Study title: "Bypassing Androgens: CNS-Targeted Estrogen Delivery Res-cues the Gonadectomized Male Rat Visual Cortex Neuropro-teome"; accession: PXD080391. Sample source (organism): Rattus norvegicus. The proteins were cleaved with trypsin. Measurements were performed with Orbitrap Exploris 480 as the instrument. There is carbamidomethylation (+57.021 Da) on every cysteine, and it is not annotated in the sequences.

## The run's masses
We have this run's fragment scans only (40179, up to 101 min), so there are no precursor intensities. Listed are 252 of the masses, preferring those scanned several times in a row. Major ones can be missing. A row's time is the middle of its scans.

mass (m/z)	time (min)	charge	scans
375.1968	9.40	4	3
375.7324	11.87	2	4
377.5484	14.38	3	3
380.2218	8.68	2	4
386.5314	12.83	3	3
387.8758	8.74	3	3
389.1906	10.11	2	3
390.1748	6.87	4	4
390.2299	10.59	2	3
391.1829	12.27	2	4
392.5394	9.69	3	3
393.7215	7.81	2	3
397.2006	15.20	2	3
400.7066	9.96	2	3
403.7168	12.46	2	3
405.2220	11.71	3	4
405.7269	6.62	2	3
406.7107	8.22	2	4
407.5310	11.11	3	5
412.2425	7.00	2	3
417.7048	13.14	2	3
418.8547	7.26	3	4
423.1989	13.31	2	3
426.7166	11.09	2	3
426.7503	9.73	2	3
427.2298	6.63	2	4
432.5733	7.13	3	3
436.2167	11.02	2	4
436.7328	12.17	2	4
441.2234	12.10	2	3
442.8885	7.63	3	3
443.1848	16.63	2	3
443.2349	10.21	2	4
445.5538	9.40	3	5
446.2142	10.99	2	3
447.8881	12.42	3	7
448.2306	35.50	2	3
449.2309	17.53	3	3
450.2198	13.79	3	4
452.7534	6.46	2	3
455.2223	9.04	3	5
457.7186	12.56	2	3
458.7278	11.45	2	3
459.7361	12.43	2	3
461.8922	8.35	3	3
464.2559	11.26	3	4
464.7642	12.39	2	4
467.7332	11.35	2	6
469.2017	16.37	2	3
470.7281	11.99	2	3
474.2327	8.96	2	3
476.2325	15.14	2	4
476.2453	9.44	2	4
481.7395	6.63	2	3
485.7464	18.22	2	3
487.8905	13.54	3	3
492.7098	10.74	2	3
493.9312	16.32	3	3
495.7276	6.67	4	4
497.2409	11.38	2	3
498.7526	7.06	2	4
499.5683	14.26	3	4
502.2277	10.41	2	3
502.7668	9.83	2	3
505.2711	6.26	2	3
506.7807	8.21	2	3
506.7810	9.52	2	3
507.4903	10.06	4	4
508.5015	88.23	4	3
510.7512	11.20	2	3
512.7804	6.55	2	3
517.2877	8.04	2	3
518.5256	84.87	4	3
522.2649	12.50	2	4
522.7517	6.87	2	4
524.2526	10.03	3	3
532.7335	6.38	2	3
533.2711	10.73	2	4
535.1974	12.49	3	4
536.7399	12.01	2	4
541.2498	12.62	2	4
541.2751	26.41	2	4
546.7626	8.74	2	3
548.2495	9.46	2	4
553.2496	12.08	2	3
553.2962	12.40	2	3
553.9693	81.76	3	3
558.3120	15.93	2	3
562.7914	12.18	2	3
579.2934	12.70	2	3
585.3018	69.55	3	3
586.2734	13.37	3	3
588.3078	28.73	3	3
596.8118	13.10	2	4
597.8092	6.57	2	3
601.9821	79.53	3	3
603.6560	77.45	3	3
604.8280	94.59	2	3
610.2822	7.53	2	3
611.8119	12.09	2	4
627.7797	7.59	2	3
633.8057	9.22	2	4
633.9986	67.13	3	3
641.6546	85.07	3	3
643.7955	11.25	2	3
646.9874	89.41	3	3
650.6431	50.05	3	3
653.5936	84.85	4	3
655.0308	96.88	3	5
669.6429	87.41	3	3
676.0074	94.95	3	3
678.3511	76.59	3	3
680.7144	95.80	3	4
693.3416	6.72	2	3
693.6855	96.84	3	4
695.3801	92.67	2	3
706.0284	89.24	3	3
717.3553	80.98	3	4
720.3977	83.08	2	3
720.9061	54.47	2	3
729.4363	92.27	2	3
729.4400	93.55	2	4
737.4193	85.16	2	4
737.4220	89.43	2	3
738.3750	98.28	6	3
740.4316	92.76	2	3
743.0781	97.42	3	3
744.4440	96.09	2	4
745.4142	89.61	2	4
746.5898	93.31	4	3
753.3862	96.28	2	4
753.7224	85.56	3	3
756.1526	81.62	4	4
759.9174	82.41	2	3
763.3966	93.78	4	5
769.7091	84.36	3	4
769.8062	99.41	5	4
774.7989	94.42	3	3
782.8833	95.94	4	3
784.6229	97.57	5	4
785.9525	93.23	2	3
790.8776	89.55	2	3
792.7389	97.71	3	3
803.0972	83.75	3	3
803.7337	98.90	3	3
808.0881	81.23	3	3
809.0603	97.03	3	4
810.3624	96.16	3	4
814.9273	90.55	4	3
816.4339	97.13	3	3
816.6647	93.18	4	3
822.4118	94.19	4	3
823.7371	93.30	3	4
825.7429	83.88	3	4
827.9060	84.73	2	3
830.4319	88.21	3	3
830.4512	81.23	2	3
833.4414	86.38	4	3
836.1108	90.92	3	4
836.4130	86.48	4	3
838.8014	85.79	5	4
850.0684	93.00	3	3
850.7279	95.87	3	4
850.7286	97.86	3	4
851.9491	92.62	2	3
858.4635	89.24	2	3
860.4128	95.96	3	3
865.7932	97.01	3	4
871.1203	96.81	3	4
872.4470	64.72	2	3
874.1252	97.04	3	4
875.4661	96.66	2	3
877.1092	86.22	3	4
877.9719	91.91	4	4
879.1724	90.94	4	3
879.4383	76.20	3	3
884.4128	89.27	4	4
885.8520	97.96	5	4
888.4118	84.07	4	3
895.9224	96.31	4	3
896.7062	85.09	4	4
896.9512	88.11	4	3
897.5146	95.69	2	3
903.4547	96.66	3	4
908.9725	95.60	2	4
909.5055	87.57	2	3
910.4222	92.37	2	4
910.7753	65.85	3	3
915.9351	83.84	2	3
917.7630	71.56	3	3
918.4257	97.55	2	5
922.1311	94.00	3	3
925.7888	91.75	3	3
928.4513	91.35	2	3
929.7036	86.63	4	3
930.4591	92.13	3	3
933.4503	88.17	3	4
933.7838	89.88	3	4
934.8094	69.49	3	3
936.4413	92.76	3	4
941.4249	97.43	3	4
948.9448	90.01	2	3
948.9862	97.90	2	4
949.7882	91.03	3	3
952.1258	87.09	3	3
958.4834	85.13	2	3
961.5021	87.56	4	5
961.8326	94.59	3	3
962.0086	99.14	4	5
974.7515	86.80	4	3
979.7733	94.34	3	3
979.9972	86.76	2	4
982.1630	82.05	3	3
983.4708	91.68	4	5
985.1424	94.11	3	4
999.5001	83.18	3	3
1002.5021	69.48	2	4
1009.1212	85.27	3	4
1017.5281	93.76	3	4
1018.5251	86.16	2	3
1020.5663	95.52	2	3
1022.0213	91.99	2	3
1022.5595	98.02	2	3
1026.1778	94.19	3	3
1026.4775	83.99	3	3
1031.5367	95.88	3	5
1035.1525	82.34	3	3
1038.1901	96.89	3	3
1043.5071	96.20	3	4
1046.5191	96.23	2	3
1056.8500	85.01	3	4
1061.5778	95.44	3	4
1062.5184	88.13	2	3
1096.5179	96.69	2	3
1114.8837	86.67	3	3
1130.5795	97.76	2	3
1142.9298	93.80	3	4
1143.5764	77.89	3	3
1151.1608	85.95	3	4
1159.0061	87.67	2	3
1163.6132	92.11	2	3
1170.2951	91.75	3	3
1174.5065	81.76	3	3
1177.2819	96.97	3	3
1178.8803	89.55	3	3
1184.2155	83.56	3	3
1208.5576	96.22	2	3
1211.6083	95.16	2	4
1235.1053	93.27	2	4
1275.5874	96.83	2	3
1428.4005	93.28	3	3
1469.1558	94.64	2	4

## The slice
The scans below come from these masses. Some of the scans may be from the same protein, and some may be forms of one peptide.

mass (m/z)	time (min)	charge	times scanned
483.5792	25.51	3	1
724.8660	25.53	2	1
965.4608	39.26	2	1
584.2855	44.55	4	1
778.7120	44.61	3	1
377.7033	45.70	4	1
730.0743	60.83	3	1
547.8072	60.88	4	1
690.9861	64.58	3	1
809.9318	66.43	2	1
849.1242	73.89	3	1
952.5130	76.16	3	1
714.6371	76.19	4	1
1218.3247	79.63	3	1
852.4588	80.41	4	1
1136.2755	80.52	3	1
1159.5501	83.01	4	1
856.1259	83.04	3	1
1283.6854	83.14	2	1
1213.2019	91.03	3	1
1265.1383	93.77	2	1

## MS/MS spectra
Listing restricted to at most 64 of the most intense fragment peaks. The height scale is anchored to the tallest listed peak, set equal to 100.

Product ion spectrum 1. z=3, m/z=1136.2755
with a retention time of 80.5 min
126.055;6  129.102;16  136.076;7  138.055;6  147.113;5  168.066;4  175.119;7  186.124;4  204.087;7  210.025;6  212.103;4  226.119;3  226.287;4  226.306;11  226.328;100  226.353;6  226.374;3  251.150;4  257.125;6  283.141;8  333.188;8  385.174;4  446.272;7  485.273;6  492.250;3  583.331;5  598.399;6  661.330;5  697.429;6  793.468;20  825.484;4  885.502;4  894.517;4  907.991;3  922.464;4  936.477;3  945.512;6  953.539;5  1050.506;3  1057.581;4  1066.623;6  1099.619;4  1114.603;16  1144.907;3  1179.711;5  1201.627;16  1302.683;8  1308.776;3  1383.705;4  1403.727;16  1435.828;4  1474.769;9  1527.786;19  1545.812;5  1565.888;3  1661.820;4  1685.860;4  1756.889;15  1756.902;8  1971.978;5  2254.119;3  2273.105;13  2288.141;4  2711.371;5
Fragment ions: [(175.119, "y1 +R"), (333.188, "y3 +SA"), (446.272, "y4 +L"), (583.331, "y5 +H"), (793.468, "y7 +PL"), (894.517, "y8 +T"), (1057.581, "y9 +Y"), (1114.603, "y10 +G"), (1201.627, "y11 +S"), (1302.683, "y12 +T"), (1403.727, "y13 +T"), (1474.769, "y14 +A"), (1545.812, "y15 +A"), (1756.902, "y17 +PN"), (922.464, "y18 2+ +S"), (1971.978, "y20 +GA"), (485.273, "b5"), (697.429, "b7 +IV"), (825.484, "b8 +Q"), (953.539, "b9 +Q"), (1066.623, "b10 +L"), (1179.711, "b11 +L"), (1435.828, "b13 +QQ"), (1527.786, "y15-H2O"), (186.124, "internal-GK"), (212.103, "internal-PN"), (251.150, "internal-LH"), (257.125, "internal-QQ"), (283.141, "internal-PNA"), (136.076, "Imm-Y")]
Peptide candidates:
1) LGKADIVQQLLQQGASPNAATTSGYTPLHLSAR - 99%
Protein: Ankyrin-3 (Ank3, O70511)

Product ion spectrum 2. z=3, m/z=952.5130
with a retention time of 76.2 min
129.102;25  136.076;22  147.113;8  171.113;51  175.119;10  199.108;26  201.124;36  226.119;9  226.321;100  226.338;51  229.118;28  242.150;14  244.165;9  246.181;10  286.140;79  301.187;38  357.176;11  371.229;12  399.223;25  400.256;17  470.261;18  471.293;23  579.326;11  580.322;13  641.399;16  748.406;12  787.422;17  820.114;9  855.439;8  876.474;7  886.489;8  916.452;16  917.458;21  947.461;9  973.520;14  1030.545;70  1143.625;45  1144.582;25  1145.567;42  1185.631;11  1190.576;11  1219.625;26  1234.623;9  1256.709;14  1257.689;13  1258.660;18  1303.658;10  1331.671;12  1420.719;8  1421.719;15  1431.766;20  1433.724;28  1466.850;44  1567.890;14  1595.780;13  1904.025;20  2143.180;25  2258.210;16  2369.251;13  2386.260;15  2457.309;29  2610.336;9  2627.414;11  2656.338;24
Fragment ions: [(175.119, "y1 +R"), (579.326, "y4 +QIY"), (787.422, "y6 +AH"), (886.489, "y7 +V"), (973.520, "y8 +S"), (1030.545, "y9 +G"), (1143.625, "y10 +L"), (1256.709, "y11 +L"), (1466.850, "y13 +PI"), (1567.890, "y14 +T"), (2143.180, "y20"), (2258.210, "y21 +D"), (2386.260, "y22 +Q"), (2457.309, "y23 +A"), (2627.414, "y25 +GL"), (876.474, "y25 3+"), (229.118, "b2 +DL"), (286.140, "b3 +G"), (399.223, "b4 +L"), (470.261, "b5 +A"), (2369.251, "y22-NH3"), (201.124, "a2"), (371.229, "a4"), (171.113, "internal-LG"), (199.108, "internal-TP"), (242.150, "internal-QI"), (136.076, "Imm-Y")]
Peptide candidates:
1) DLGLAQDSATSTKTPILLGSVAHQIYR - 99%
Protein: 3-hydroxyisobutyrate dehydrogenase, mitochondrial (Hibadh, P29266)

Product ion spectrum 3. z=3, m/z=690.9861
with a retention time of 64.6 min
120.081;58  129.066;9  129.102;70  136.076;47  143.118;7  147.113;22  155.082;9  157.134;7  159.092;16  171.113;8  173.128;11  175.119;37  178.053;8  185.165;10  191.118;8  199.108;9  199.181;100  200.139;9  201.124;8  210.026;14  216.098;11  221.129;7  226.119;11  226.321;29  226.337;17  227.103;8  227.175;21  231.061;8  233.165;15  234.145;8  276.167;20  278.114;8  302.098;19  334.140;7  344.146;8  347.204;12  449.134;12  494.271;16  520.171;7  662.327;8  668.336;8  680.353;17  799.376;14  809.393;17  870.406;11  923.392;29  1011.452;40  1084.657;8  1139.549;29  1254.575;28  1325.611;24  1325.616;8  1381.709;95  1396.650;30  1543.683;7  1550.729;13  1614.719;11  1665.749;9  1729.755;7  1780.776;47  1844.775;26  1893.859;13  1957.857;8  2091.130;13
Fragment ions: [(175.119, "y1 +R"), (276.167, "y2 +T"), (347.204, "y3 +A"), (494.271, "y4 +F"), (680.353, "y5 +W"), (809.393, "y6 +E"), (1011.452, "y8 +SD"), (1139.549, "y9 +K"), (1254.575, "y10 +D"), (1325.611, "y11 +A"), (1396.650, "y12 +A"), (1543.683, "y13 +M[Oxidation]"), (1614.719, "y14 +A"), (1729.755, "y15 +D"), (1844.775, "y16 +D"), (1957.857, "y17 +L"), (227.175, "b2 +LL"), (1550.729, "y14-CH4SO"), (1665.749, "y15-CH4SO"), (1780.776, "y16-CH4SO"), (1893.859, "y17-CH4SO"), (199.181, "a2"), (231.061, "internal-DD"), (302.098, "internal-DDA"), (344.146, "internal-LDD"), (449.134, "internal-DDAM[Oxidation]"), (120.081, "Imm-F"), (159.092, "Imm-W")]
Peptide candidates:
1) LLDDAM[Oxidation]AADKSDEWFATR - 99%
Protein: Glyoxalase domain-containing protein 4 (Glod4, Q5I0D1)

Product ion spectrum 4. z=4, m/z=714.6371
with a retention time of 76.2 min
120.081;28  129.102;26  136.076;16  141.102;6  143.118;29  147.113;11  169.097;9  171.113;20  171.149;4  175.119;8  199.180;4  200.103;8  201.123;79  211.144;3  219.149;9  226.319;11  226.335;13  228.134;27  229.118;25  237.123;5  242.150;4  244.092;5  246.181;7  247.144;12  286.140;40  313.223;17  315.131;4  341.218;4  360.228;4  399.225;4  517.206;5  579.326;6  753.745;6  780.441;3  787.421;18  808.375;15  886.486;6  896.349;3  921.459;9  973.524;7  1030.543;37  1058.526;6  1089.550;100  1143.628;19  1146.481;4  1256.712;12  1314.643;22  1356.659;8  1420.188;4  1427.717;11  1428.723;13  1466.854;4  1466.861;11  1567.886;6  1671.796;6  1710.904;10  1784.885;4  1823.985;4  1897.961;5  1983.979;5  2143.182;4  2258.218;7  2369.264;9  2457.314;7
The same neutral mass as scan 2, in a different charge state and at about the same time. Shared peaks include scan 2's y9, y10, y11, y13, y14, y20, y21 and y23.
Fragment ions: [(175.119, "y1 +R"), (579.326, "y4 +QIY"), (787.421, "y6 +AH"), (886.486, "y7 +V"), (973.524, "y8 +S"), (1030.543, "y9 +G"), (1143.628, "y10 +L"), (1256.712, "y11 +L"), (1466.854, "y13 +PI"), (1567.886, "y14 +T"), (2143.182, "y20"), (2258.218, "y21 +D"), (2457.314, "y23 +AQ"), (229.118, "b2 +DL"), (286.140, "b3 +G"), (399.225, "b4 +L"), (2369.264, "y22-NH3"), (201.123, "a2"), (242.150, "internal-GLA"), (315.131, "internal-AQD"), (136.076, "Imm-Y")]
Peptide candidates:
1) DLGLAQDSATSTKTPILLGSVAHQIYR - 99%
Protein: 3-hydroxyisobutyrate dehydrogenase, mitochondrial (Hibadh, P29266)
Another precursor seems to contribute: AVGIPALGFSPMNR (2+, m/z 715.38): b2 171.113, b3 228.134, b4 341.218, y7 808.375, y8 921.459, y10 1089.550

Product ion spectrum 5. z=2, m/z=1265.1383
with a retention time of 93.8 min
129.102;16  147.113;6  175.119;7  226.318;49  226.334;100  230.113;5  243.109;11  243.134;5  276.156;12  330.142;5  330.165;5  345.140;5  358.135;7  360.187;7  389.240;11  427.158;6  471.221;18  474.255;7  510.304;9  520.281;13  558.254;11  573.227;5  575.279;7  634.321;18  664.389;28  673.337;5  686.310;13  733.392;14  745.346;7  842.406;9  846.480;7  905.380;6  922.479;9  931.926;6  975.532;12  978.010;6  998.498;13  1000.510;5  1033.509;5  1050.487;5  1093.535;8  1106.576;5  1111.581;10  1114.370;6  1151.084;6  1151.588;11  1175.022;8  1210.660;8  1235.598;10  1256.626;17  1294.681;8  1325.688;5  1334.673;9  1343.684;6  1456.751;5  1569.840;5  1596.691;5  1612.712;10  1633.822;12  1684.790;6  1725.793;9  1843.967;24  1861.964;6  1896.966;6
Fragment ions: [(147.113, "y1 +K"), (276.156, "y2 +E"), (389.240, "y3 +L"), (520.281, "y4 +M"), (634.321, "y5 +N"), (733.392, "y6 +V"), (846.480, "y7 +I"), (975.532, "y8 +E"), (1235.598, "y10 +EM"), (1334.673, "y11 +V"), (1633.822, "y14 +GNK"), (1843.967, "y16 +PL"), (922.479, "y16 2+"), (1151.084, "y20 2+"), (471.221, "b4"), (558.254, "b5 +S"), (686.310, "b6 +Q"), (1294.681, "b12"), (842.406, "b15 2+ +EME"), (129.102, "y1-H2O"), (978.010, "y17-NH3 2+"), (1050.487, "b10-NH3"), (1256.626, "parent-NH3 2+"), (330.142, "internal-NQS"), (358.135, "internal-DNQ"), (510.304, "internal-PLGNK"), (1151.588, "y20 2+ 13C")]
Peptide candidates:
1) IDNQSQPLGNKVEMEIVNMLEK - 99%
Protein: Tropomodulin 1 (Tmod1, A6IJA9)

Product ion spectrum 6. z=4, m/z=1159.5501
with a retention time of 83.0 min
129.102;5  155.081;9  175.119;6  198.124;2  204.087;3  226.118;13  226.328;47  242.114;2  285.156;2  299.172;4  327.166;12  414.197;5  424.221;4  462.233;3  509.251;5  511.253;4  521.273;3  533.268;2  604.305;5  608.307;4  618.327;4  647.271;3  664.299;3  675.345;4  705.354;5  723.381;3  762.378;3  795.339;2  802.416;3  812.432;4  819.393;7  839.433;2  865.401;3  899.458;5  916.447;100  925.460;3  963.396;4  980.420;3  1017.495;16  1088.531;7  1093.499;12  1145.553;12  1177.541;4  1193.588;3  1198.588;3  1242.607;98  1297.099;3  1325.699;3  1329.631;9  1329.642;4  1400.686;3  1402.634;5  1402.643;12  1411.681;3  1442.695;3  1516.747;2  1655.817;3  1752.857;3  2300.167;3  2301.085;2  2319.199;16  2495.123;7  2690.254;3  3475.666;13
Fragment ions: none
Peptide candidates: unidentified

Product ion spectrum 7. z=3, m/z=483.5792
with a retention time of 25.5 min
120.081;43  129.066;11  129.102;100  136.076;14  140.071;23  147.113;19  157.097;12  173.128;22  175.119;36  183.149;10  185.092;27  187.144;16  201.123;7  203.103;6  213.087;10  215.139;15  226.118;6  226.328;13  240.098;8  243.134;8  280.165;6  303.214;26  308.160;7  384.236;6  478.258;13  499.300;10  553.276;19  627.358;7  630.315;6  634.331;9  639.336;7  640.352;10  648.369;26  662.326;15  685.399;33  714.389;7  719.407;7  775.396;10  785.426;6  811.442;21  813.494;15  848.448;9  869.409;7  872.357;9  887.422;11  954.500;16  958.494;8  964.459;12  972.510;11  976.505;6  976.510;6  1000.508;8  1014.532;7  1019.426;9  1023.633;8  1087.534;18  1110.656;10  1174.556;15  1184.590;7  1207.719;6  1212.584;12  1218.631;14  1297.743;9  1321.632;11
Fragment ions: [(719.407, "y6"), (848.448, "y7 +E"), (976.505, "y8 +Q"), (553.276, "y9 2+ +E"), (1218.631, "y10 +I"), (1014.532, "b8"), (201.123, "y2-H2O"), (958.494, "y8-H2O"), (1087.534, "y9-H2O"), (213.087, "b2-H2O"), (1212.584, "b10-H2O"), (203.103, "a2")]
Peptide candidates:
1) ETIEQEKRSEIS - 90%
Protein: Thymosin beta-10 (Tmsb10, P63312)
Another precursor seems to contribute: RLNQQPSQGLGPR (3+, m/z 484.27): y1 175.119, b3 384.236, y5 499.300, y6 627.358, b5 640.352, y7 714.389, y8 811.442

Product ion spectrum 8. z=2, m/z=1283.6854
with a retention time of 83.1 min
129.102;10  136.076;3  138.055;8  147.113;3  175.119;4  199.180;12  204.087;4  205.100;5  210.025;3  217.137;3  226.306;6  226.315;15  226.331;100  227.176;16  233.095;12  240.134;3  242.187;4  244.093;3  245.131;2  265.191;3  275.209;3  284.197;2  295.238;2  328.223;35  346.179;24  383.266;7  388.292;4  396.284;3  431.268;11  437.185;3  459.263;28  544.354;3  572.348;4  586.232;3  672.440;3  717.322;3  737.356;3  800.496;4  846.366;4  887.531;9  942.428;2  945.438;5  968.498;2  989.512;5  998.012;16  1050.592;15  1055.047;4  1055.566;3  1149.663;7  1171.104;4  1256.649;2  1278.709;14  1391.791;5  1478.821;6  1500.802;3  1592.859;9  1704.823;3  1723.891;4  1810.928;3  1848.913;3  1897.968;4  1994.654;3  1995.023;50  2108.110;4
Fragment ions: [(147.113, "y1 +K"), (275.209, "y2 +K"), (388.292, "y3 +L"), (672.440, "y6 +NGI"), (800.496, "y8 +GA"), (887.531, "y9 +S"), (1050.592, "y10 +Y"), (1149.663, "y11 +V"), (1278.709, "y12 +E"), (1391.791, "y13 +I"), (1478.821, "y14 +S"), (1592.859, "y15 +N"), (1723.891, "y16 +M"), (1810.928, "y17 +S"), (1897.968, "y18 +S"), (1995.023, "y19 +P"), (998.012, "y19 2+"), (2108.110, "y20 +L"), (227.176, "b2 +II"), (328.223, "b3 +T"), (459.263, "b4 +M"), (572.348, "b5 +L"), (129.102, "y1-H2O"), (199.180, "a2"), (431.268, "a4"), (544.354, "a5"), (205.100, "internal-TM-CO"), (217.137, "internal-ML-CO"), (233.095, "internal-TM"), (242.187, "internal-LK"), (245.131, "internal-ML"), (284.197, "internal-GIL"), (346.179, "internal-ITM"), (136.076, "Imm-Y")]
Peptide candidates:
1) IITMLPSSMNSIEVYSGANGILKK - 99%
Protein: 3-hydroxyisobutyrate dehydrogenase, mitochondrial (Hibadh, P29266)

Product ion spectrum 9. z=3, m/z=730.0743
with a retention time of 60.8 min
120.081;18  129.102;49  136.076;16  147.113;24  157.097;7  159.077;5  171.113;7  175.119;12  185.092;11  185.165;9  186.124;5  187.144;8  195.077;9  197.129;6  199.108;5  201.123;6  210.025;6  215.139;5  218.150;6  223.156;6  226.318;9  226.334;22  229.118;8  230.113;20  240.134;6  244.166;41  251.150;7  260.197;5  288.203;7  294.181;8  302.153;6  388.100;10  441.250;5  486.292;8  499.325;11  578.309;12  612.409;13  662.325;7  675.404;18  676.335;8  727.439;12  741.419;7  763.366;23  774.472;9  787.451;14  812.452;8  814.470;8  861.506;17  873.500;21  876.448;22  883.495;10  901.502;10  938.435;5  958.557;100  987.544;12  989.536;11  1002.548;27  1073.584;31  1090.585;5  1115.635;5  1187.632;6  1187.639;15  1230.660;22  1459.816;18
Fragment ions: [(147.113, "y1 +K"), (218.150, "y2 +A"), (675.404, "y6"), (774.472, "y7 +V"), (861.506, "y8 +S"), (958.557, "y9 +P"), (1073.584, "y10 +D"), (186.124, "b2 +KG"), (499.325, "b5 +SLL"), (612.409, "b6 +I"), (727.439, "b7 +D"), (814.470, "b8 +S"), (901.502, "b9 +S"), (1002.548, "b10 +T"), (1115.635, "b11 +I"), (1230.660, "b12 +D"), (129.102, "y1-H2O"), (201.123, "y2-NH3"), (883.495, "b9-H2O"), (873.500, "a9")]
Peptide candidates:
1) KGSLLIDSSTIDPSVSKELAK - 99%
Protein: 3-hydroxyisobutyrate dehydrogenase, mitochondrial (Hibadh, P29266)

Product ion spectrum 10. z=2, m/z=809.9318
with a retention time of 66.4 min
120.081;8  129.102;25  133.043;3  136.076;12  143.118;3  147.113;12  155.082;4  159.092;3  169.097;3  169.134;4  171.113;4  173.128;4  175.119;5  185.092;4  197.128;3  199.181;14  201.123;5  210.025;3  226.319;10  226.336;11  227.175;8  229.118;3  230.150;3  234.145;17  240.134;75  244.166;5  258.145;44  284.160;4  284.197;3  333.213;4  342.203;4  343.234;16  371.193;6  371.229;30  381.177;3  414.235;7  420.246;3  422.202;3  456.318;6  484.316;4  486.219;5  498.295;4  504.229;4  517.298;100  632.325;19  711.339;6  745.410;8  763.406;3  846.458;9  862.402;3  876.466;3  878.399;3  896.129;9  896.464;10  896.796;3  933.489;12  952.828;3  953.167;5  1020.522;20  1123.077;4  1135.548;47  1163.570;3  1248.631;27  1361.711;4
Fragment ions: [(147.113, "y1 +K"), (234.145, "y2 +S"), (333.213, "y3 +V"), (420.246, "y4 +S"), (517.298, "y5 +P"), (632.325, "y6 +D"), (745.410, "y7 +I"), (846.458, "y8 +T"), (933.489, "y9 +S"), (1020.522, "y10 +S"), (1135.548, "y11 +D"), (1248.631, "y12 +I"), (1361.711, "y13 +L"), (258.145, "b3 +GSL"), (371.229, "b4 +L"), (484.316, "b5 +I"), (129.102, "y1-H2O"), (240.134, "b3-H2O"), (230.150, "a3"), (343.234, "a4"), (456.318, "a5"), (173.128, "internal-SL-CO"), (185.092, "internal-PS"), (199.181, "internal-LL-CO"), (201.123, "internal-SL"), (227.175, "internal-LL"), (229.118, "internal-ID"), (284.160, "internal-PSV"), (342.203, "internal-LID"), (371.193, "internal-PSVS")]
Peptide candidates:
1) GSLLIDSSTIDPSVSK - 99%
Protein: 3-hydroxyisobutyrate dehydrogenase, mitochondrial (Hibadh, P29266)

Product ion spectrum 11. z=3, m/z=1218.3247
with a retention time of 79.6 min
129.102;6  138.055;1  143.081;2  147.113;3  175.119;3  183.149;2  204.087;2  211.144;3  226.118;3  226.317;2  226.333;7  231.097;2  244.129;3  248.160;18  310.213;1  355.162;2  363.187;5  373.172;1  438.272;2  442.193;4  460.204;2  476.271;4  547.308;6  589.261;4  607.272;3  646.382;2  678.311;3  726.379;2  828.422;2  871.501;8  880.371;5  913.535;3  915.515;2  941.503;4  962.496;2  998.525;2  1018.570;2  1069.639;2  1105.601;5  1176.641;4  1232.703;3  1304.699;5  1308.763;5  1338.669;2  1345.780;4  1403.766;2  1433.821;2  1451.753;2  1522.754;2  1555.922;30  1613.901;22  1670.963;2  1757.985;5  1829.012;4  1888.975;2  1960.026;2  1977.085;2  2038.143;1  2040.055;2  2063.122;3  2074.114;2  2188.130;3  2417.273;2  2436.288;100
Fragment ions: [(175.119, "y1 +R"), (871.501, "y8"), (1018.570, "y9 +F"), (1105.601, "y10 +S"), (1176.641, "y11 +A"), (1304.699, "y12 +Q"), (1403.766, "y13 +V"), (1613.901, "y15 +PL"), (828.422, "b7"), (941.503, "b8 +I"), (998.525, "b9 +G"), (1338.669, "b13"), (1451.753, "b14 +I"), (726.379, "b14 2+"), (2040.055, "b20"), (962.496, "b19-NH3 2+")]
Peptide candidates:
1) IKQESNQIGPEGGILSSTTVPLVQASFPEGALTKR - 90%
Protein: Ankyrin-3 (Ank3, O70511)
Another precursor seems to contribute: AATESFASDPILYRPVAVALDTK (2+, m/z 1218.14): b2 143.081, y1 147.113, b3 244.129, y2 248.160, y3 363.187, b4 373.172, b5 460.204, y4 476.271, y5 547.308, b6 607.272, y6 646.382, b7 678.311, b9 880.371, y9 913.535, y10 1069.639, y11 1232.703, y12 1345.780, b14 1522.754, y14 1555.922, y16 1757.985, y17 1829.012, b18 1888.975, b19 1960.026, y19 2063.122, b21 2188.130

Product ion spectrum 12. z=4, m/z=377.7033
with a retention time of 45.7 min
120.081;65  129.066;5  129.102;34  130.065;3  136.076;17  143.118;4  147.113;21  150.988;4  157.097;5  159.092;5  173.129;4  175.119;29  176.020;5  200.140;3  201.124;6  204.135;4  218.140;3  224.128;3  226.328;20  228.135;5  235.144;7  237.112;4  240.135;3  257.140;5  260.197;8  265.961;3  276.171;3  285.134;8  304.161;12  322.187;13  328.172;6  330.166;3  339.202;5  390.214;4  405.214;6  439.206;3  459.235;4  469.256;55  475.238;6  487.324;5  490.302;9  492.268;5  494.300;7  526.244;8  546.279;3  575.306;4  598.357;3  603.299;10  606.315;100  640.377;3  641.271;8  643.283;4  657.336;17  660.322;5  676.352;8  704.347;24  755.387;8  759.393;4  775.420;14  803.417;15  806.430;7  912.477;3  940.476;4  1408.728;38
Fragment ions: [(175.119, "y1 +R"), (322.187, "y2 +F"), (469.256, "y3 +F"), (606.315, "y4 +H"), (806.430, "y6 +TV"), (676.352, "y10 2+"), (1408.728, "y11 +G"), (157.097, "b2 +VG"), (803.417, "b7"), (459.235, "y7-NH3 2+"), (129.102, "a2"), (775.420, "a7"), (173.129, "internal-TV-CO"), (201.124, "internal-TV"), (257.140, "internal-HF-CO"), (285.134, "internal-HF"), (328.172, "internal-GNR"), (475.238, "internal-GNRF"), (546.279, "internal-NRFQ"), (120.081, "Imm-F")]
Peptide candidates:
1) VGNRFQTVHFFR - 99%
Protein: Glyoxalase domain-containing protein 4 (Glod4, Q5I0D1)

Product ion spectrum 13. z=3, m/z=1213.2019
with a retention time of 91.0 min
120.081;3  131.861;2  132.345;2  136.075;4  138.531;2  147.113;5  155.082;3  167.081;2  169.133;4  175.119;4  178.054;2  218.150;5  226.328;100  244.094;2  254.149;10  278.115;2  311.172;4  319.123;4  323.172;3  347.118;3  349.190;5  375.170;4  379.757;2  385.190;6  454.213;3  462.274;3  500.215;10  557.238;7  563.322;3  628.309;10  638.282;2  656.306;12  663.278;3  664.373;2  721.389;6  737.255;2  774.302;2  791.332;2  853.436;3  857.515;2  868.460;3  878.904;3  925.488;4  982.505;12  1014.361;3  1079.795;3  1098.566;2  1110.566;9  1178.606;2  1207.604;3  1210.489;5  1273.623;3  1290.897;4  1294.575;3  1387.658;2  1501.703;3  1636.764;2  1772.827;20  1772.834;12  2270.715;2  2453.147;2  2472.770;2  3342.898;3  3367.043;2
Fragment ions: [(147.113, "y1 +K"), (218.150, "y2 +A"), (349.190, "y3 +M"), (462.274, "y4 +L"), (563.322, "y5 +T"), (664.373, "y6 +T"), (721.389, "y7 +G"), (868.460, "y8 +F"), (925.488, "y9 +G"), (982.505, "y10 +G"), (1110.566, "y11 +Q"), (1273.623, "y12 +Y"), (1387.658, "y13 +N"), (1501.703, "y14 +N"), (1772.827, "y17 +PSS"), (347.118, "b2 +CW"), (737.255, "b6"), (1014.361, "b8 +YN"), (1210.489, "b10 +PV"), (628.309, "y12-H2O 2+"), (319.123, "a2"), (254.149, "internal-VPG"), (311.172, "internal-NPV"), (385.190, "internal-PGVM"), (500.215, "internal-PGVMD"), (557.238, "internal-PGVMDG"), (663.278, "internal-PSSNNY"), (120.081, "Imm-F"), (136.075, "Imm-Y")]
Peptide candidates:
1) CWSSDTYNPVPGVMDGVPSSNNYQGGFGTTLMAK - 99%
Protein: 3-hydroxyisobutyrate dehydrogenase, mitochondrial (Hibadh, P29266)

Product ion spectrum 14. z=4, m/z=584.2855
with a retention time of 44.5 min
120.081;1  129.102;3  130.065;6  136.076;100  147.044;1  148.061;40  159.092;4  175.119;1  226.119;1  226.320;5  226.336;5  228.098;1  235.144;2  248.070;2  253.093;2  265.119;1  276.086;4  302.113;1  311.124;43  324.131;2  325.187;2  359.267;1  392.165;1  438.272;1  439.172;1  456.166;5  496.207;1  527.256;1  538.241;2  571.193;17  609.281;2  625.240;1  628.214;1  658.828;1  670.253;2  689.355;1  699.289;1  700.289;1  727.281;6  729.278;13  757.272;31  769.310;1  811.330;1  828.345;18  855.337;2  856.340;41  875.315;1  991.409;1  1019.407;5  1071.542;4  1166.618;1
Fragment ions: [(175.119, "y1 +R"), (689.355, "y6"), (1071.542, "y10"), (658.828, "y13 2+ +ASS"), (120.081, "Imm-F")]
Peptide candidates:
1) EFKEAGEQVASSPADVAEKADR - 60%
Protein: 3-hydroxyisobutyrate dehydrogenase, mitochondrial (Hibadh, P29266), if the peptide is right
Another precursor seems to contribute: SCAHDWVYE (2+, m/z 583.73): y1 148.061, b2 248.070, y2 311.124, b4 456.166, b5 571.193, b6 757.272, b7 856.340, b8 1019.407

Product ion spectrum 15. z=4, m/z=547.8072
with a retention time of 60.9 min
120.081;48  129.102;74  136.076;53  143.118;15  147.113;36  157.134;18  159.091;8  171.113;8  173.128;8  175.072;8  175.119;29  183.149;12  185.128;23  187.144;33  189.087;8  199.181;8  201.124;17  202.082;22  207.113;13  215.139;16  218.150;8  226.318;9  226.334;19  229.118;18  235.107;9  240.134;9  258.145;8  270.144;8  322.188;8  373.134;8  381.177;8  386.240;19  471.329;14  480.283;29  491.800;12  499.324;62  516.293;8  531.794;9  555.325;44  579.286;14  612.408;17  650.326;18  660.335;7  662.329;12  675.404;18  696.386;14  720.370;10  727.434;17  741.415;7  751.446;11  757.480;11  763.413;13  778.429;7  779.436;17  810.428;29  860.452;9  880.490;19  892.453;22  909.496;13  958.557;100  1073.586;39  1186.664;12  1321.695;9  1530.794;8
The same neutral mass as scan 9, in a different charge state and at about the same time. Recurring here: scan 9's b5, b6, b7, y1, y2, y6, y9 and y10.
Fragment ions: [(147.113, "y1 +K"), (218.150, "y2 +A"), (675.404, "y6"), (958.557, "y9 +PSV"), (1073.586, "y10 +D"), (1186.664, "y11 +I"), (386.240, "b4"), (499.324, "b5 +L"), (612.408, "b6 +I"), (727.434, "b7 +D"), (129.102, "y1-H2O"), (201.124, "y2-NH3"), (471.329, "a5"), (240.134, "internal-GSL-H2O"), (258.145, "internal-GSL")]
Peptide candidates:
1) KGSLLIDSSTIDPSVSKELAK - 99%
Protein: 3-hydroxyisobutyrate dehydrogenase, mitochondrial (Hibadh, P29266)

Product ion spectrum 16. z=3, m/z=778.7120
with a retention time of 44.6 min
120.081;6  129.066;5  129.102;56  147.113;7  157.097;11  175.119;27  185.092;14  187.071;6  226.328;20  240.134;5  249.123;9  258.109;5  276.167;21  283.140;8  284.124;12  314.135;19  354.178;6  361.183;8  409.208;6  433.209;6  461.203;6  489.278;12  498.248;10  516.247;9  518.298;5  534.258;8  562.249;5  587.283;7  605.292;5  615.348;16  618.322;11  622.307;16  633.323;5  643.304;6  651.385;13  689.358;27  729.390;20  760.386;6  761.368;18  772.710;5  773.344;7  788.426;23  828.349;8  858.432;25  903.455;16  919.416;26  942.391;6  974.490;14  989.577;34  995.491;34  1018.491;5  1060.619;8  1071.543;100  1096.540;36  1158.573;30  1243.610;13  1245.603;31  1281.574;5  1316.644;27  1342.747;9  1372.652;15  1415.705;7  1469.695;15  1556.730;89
Fragment ions: [(175.119, "y1 +R"), (361.183, "y3 +AD"), (489.278, "y4 +K"), (618.322, "y5 +E"), (689.358, "y6 +A"), (788.426, "y7 +V"), (903.455, "y8 +D"), (974.490, "y9 +A"), (1071.543, "y10 +P"), (1158.573, "y11 +S"), (1245.603, "y12 +S"), (1316.644, "y13 +A"), (1415.705, "y14 +V"), (534.258, "b4"), (605.292, "b5 +A"), (919.416, "b8 +GEQ"), (1018.491, "b9 +V"), (516.247, "b4-H2O"), (587.283, "b5-H2O"), (773.344, "b7-H2O"), (249.123, "a2"), (772.710, "parent-H2O 3+"), (129.066, "internal-AG"), (187.071, "internal-GE"), (258.109, "internal-EQ"), (284.124, "internal-PAD"), (120.081, "Imm-F")]
Peptide candidates:
1) EFKEAGEQVASSPADVAEKADR - 99%
Protein: 3-hydroxyisobutyrate dehydrogenase, mitochondrial (Hibadh, P29266)
Another precursor seems to contribute: SPEFTHENPLETR (2+, m/z 778.87): b2 185.092, y2 276.167, b3 314.135, b4 461.203, b5 562.249, y5 615.348, y6 729.390, b7 828.349, y7 858.432, b8 942.391, y8 995.491, y9 1096.540, y10 1243.610, b11 1281.574, y11 1372.652, y12 1469.695

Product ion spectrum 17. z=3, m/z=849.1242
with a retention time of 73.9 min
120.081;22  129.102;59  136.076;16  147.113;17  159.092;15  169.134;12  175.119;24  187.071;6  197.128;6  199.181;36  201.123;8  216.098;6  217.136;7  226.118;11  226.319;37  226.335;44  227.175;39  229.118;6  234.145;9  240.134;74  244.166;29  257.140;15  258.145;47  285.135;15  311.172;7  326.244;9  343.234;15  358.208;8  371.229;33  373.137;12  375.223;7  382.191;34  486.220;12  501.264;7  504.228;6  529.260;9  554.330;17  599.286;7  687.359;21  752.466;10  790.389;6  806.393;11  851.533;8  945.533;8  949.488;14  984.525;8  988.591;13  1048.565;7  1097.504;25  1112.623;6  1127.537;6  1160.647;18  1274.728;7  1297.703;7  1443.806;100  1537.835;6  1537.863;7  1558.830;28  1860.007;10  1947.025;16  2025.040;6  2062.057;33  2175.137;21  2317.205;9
Against scan 10, this peptide measures about 926.50 Da heavier. Shared peaks include scan 10's b3, b4 and y1. Moved by the same mass: scan 10's y2 to 1160.647 (y10 here), y5 to 1443.806 (y13 here), y6 to 1558.830 (y14 here), y9 to 1860.007 (y17 here), y10 to 1947.025 (y18 here).
Fragment ions: [(147.113, "y1 +K"), (375.223, "y3 +VE"), (945.533, "y8"), (1160.647, "y10 +SK"), (1443.806, "y13 +PSV"), (1558.830, "y14 +D"), (1860.007, "y17 +STI"), (1947.025, "y18 +S"), (2062.057, "y19 +D"), (2175.137, "y20 +I"), (258.145, "b3 +GSL"), (371.229, "b4 +L"), (129.102, "y1-H2O"), (240.134, "b3-H2O"), (343.234, "a4")]
Peptide candidates:
1) GSLLIDSSTIDPSVSKELAKEVEK - 90%
Protein: 3-hydroxyisobutyrate dehydrogenase, mitochondrial (Hibadh, P29266)
Another precursor seems to contribute: IMHFPTWVDLKGEDSVPDTVHHVVVPVNPK (4+, m/z 848.94): y2 244.166, y3 358.208, b3 382.191, b4 529.260, y5 554.330, y7 752.466, y8 851.533, y9 988.591, b9 1127.537, y19 2025.040

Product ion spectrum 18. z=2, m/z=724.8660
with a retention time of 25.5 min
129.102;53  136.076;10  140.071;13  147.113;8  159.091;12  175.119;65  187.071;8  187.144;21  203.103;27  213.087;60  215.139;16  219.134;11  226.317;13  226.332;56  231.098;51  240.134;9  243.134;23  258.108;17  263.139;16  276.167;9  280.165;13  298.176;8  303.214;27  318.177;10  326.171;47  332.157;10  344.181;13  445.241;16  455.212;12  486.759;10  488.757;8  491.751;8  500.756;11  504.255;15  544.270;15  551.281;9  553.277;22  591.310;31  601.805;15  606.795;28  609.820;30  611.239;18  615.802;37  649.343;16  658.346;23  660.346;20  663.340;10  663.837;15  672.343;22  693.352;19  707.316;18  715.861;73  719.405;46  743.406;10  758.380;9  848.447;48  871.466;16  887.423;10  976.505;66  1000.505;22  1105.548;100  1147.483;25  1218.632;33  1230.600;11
Same neutral mass as scan 7, at another charge and at about the same time. Shared peaks include scan 7's y6, y7, y8, y9 2+ and y10.
Fragment ions: [(219.134, "y2 +IS"), (591.310, "y5 +RSE"), (719.405, "y6 +K"), (848.447, "y7 +E"), (976.505, "y8 +Q"), (488.757, "y8 2+"), (1105.548, "y9 +E"), (553.277, "y9 2+"), (1218.632, "y10 +I"), (609.820, "y10 2+"), (660.346, "y11 2+ +T"), (231.098, "b2 +ET"), (344.181, "b3 +I"), (551.281, "b9 2+"), (1230.600, "b10 +E"), (615.802, "b10 2+"), (672.343, "b11 2+ +I"), (544.270, "y9-H2O 2+"), (213.087, "b2-H2O"), (326.171, "b3-H2O"), (455.212, "b4-H2O"), (606.795, "b10-H2O 2+"), (663.340, "b11-H2O 2+"), (663.837, "b11-NH3 2+"), (203.103, "a2"), (715.861, "parent-H2O 2+"), (187.144, "internal-TI-CO"), (215.139, "internal-TI"), (243.134, "internal-IE"), (258.108, "internal-EQ")]
Peptide candidates:
1) ETIEQEKRSEIS - 99%
Protein: Thymosin beta-10 (Tmsb10, P63312)

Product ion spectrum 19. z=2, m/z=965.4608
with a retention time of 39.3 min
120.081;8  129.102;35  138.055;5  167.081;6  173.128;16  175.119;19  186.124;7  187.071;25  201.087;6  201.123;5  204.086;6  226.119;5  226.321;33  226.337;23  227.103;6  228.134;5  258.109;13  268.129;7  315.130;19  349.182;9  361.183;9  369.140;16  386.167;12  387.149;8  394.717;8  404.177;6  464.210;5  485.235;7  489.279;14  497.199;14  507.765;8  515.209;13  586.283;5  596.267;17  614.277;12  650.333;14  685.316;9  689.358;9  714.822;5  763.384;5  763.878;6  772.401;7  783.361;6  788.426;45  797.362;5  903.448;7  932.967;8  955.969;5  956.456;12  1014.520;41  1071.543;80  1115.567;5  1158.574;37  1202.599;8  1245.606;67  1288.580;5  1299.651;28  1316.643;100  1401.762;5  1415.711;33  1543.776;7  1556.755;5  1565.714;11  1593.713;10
Relative to scan 16, the neutral mass is about 404.21 Da lighter. The peaks in common include scan 16's y6, y7, y8, y10, y11, y12, y13 and y14. Moved by the same mass: scan 16's b5 to 201.087 (b2 here), b8 to 515.209 (b5 here), b9 to 614.277 (b6 here).
Fragment ions: [(175.119, "y1 +R"), (361.183, "y3 +AD"), (489.279, "y4 +K"), (689.358, "y6 +AE"), (788.426, "y7 +V"), (903.448, "y8 +D"), (1071.543, "y10 +PA"), (1158.574, "y11 +S"), (1245.606, "y12 +S"), (1316.643, "y13 +A"), (1415.711, "y14 +V"), (1543.776, "y15 +Q"), (201.087, "b2 +EA"), (258.109, "b3 +G"), (387.149, "b4 +E"), (515.209, "b5 +Q"), (614.277, "b6 +V"), (685.316, "b7 +A"), (763.384, "y15-H2O 2+"), (763.878, "y15-NH3 2+"), (369.140, "b4-H2O"), (497.199, "b5-H2O"), (596.267, "b6-H2O"), (586.283, "a6"), (956.456, "parent-H2O 2+"), (187.071, "internal-GE"), (228.134, "internal-QV"), (315.130, "internal-GEQ"), (386.167, "internal-AGEQ")]
Peptide candidates:
1) EAGEQVASSPADVAEKADR - 99%
Protein: 3-hydroxyisobutyrate dehydrogenase, mitochondrial (Hibadh, P29266)

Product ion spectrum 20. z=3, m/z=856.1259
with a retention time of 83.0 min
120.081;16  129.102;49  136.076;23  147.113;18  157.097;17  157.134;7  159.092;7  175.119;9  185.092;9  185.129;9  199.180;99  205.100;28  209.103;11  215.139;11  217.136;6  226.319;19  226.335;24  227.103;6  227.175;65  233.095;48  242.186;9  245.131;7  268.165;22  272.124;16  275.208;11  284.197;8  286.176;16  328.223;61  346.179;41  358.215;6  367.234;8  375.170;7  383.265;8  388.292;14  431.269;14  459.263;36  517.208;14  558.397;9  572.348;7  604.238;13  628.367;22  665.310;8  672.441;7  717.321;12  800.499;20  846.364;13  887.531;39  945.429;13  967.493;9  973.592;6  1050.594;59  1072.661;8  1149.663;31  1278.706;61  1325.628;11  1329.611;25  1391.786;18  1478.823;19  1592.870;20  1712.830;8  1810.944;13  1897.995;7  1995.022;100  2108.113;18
The same neutral mass as scan 8, at another charge and at about the same time. Shared peaks include scan 8's y11, y12, y13, y14, y15, y17, y19 and y20.
Fragment ions: [(147.113, "y1 +K"), (275.208, "y2 +K"), (388.292, "y3 +L"), (558.397, "y5 +GI"), (672.441, "y6 +N"), (800.499, "y8 +GA"), (887.531, "y9 +S"), (1050.594, "y10 +Y"), (1149.663, "y11 +V"), (1278.706, "y12 +E"), (1391.786, "y13 +I"), (1478.823, "y14 +S"), (1592.870, "y15 +N"), (1810.944, "y17 +SM"), (1995.022, "y19 +PS"), (2108.113, "y20 +L"), (227.175, "b2 +II"), (328.223, "b3 +T"), (459.263, "b4 +M"), (572.348, "b5 +L"), (129.102, "y1-H2O"), (199.180, "a2"), (431.269, "a4"), (157.097, "internal-PS-CO"), (185.092, "internal-PS"), (205.100, "internal-TM-CO"), (215.139, "internal-IT"), (217.136, "internal-ML-CO"), (233.095, "internal-TM"), (242.186, "internal-LK"), (245.131, "internal-ML"), (272.124, "internal-PSS"), (284.197, "internal-GIL"), (346.179, "internal-ITM"), (517.208, "internal-PSSMN"), (604.238, "internal-PSSMNS"), (136.076, "Imm-Y")]
Peptide candidates:
1) IITMLPSSMNSIEVYSGANGILKK - 99%
Protein: 3-hydroxyisobutyrate dehydrogenase, mitochondrial (Hibadh, P29266)

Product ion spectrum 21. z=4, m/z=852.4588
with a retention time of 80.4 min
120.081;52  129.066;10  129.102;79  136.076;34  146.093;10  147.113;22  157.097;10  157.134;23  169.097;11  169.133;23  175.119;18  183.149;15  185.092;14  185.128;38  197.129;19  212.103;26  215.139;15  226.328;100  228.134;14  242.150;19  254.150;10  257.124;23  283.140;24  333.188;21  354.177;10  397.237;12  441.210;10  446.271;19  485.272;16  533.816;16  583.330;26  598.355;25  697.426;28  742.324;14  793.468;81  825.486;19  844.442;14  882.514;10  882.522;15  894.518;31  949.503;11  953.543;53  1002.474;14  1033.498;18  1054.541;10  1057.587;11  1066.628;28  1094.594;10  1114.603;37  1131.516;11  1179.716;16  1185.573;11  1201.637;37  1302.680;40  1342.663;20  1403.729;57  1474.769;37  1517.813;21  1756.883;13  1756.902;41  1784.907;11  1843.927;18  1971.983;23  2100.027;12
The same neutral mass as scan 1, at another charge and at about the same time. The peaks in common include that scan's y9, y10, y11, y12, y13, y14, y17 and y20.
Fragment ions: [(175.119, "y1 +R"), (333.188, "y3 +SA"), (446.271, "y4 +L"), (583.330, "y5 +H"), (793.468, "y7 +PL"), (397.237, "y7 2+"), (894.518, "y8 +T"), (1057.587, "y9 +Y"), (1114.603, "y10 +G"), (1201.637, "y11 +S"), (1302.680, "y12 +T"), (1403.729, "y13 +T"), (1474.769, "y14 +A"), (1756.902, "y17 +PNA"), (1843.927, "y18 +S"), (1971.983, "y20 +GA"), (2100.027, "y21 +Q"), (485.272, "b5"), (598.355, "b6 +I"), (697.426, "b7 +V"), (825.486, "b8 +Q"), (953.543, "b9 +Q"), (1066.628, "b10 +L"), (533.816, "b10 2+"), (1179.716, "b11 +L"), (1094.594, "b22-H2O 2+"), (129.066, "internal-GA"), (157.097, "internal-SP-CO"), (185.092, "internal-SP"), (212.103, "internal-PN"), (228.134, "internal-VQ"), (242.150, "internal-QL"), (257.124, "internal-QQ"), (283.140, "internal-PNA"), (354.177, "internal-PNAA"), (136.076, "Imm-Y")]
Peptide candidates:
1) LGKADIVQQLLQQGASPNAATTSGYTPLHLSAR - 99%
Protein: Ankyrin-3 (Ank3, O70511)

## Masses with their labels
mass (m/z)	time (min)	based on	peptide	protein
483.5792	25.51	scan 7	ETIEQEKRSEIS	Tmsb10
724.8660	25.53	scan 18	ETIEQEKRSEIS	Tmsb10
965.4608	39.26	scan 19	EAGEQVASSPADVAEKADR	Hibadh
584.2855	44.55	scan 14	EFKEAGEQVASSPADVAEKADR (uncertain)	Hibadh, if the peptide is right
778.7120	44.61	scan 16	EFKEAGEQVASSPADVAEKADR	Hibadh
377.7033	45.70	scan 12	VGNRFQTVHFFR	Glod4
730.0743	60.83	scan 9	KGSLLIDSSTIDPSVSKELAK	Hibadh
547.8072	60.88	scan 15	KGSLLIDSSTIDPSVSKELAK	Hibadh
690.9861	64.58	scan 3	LLDDAM[Oxidation]AADKSDEWFATR	Glod4
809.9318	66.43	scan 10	GSLLIDSSTIDPSVSK	Hibadh
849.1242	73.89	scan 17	GSLLIDSSTIDPSVSKELAKEVEK	Hibadh
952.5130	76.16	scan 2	DLGLAQDSATSTKTPILLGSVAHQIYR	Hibadh
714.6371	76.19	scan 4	DLGLAQDSATSTKTPILLGSVAHQIYR	Hibadh
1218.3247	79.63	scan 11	IKQESNQIGPEGGILSSTTVPLVQASFPEGALTKR	Ank3
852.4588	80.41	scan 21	LGKADIVQQLLQQGASPNAATTSGYTPLHLSAR	Ank3
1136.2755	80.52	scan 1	LGKADIVQQLLQQGASPNAATTSGYTPLHLSAR	Ank3
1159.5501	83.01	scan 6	not assigned	-
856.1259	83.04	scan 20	IITMLPSSMNSIEVYSGANGILKK	Hibadh
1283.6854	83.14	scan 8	IITMLPSSMNSIEVYSGANGILKK	Hibadh
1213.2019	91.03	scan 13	CWSSDTYNPVPGVMDGVPSSNNYQGGFGTTLMAK	Hibadh
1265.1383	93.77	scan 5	IDNQSQPLGNKVEMEIVNMLEK	Tmod1

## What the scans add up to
- Scans 1, 11 and 21: 2 peptides of Ankyrin-3 (Ank3, O70511). These scans cover residues 517-549 and 1148-1182 of its 2622 residues.
- Scans 2, 4, 8, 9, 10, 13, 15, 16, 17, 19 and 20: 8 peptides of 3-hydroxyisobutyrate dehydrogenase, mitochondrial (Hibadh, P29266). These scans cover residues 76-121, 124-148 and 250-310 of its 335 residues. Scan 14 may belong here too.
- Scans 3 and 12: 2 peptides of Glyoxalase domain-containing protein 4 (Glod4, Q5I0D1). These scans cover residues 13-24 and 274-291 of its 298 residues.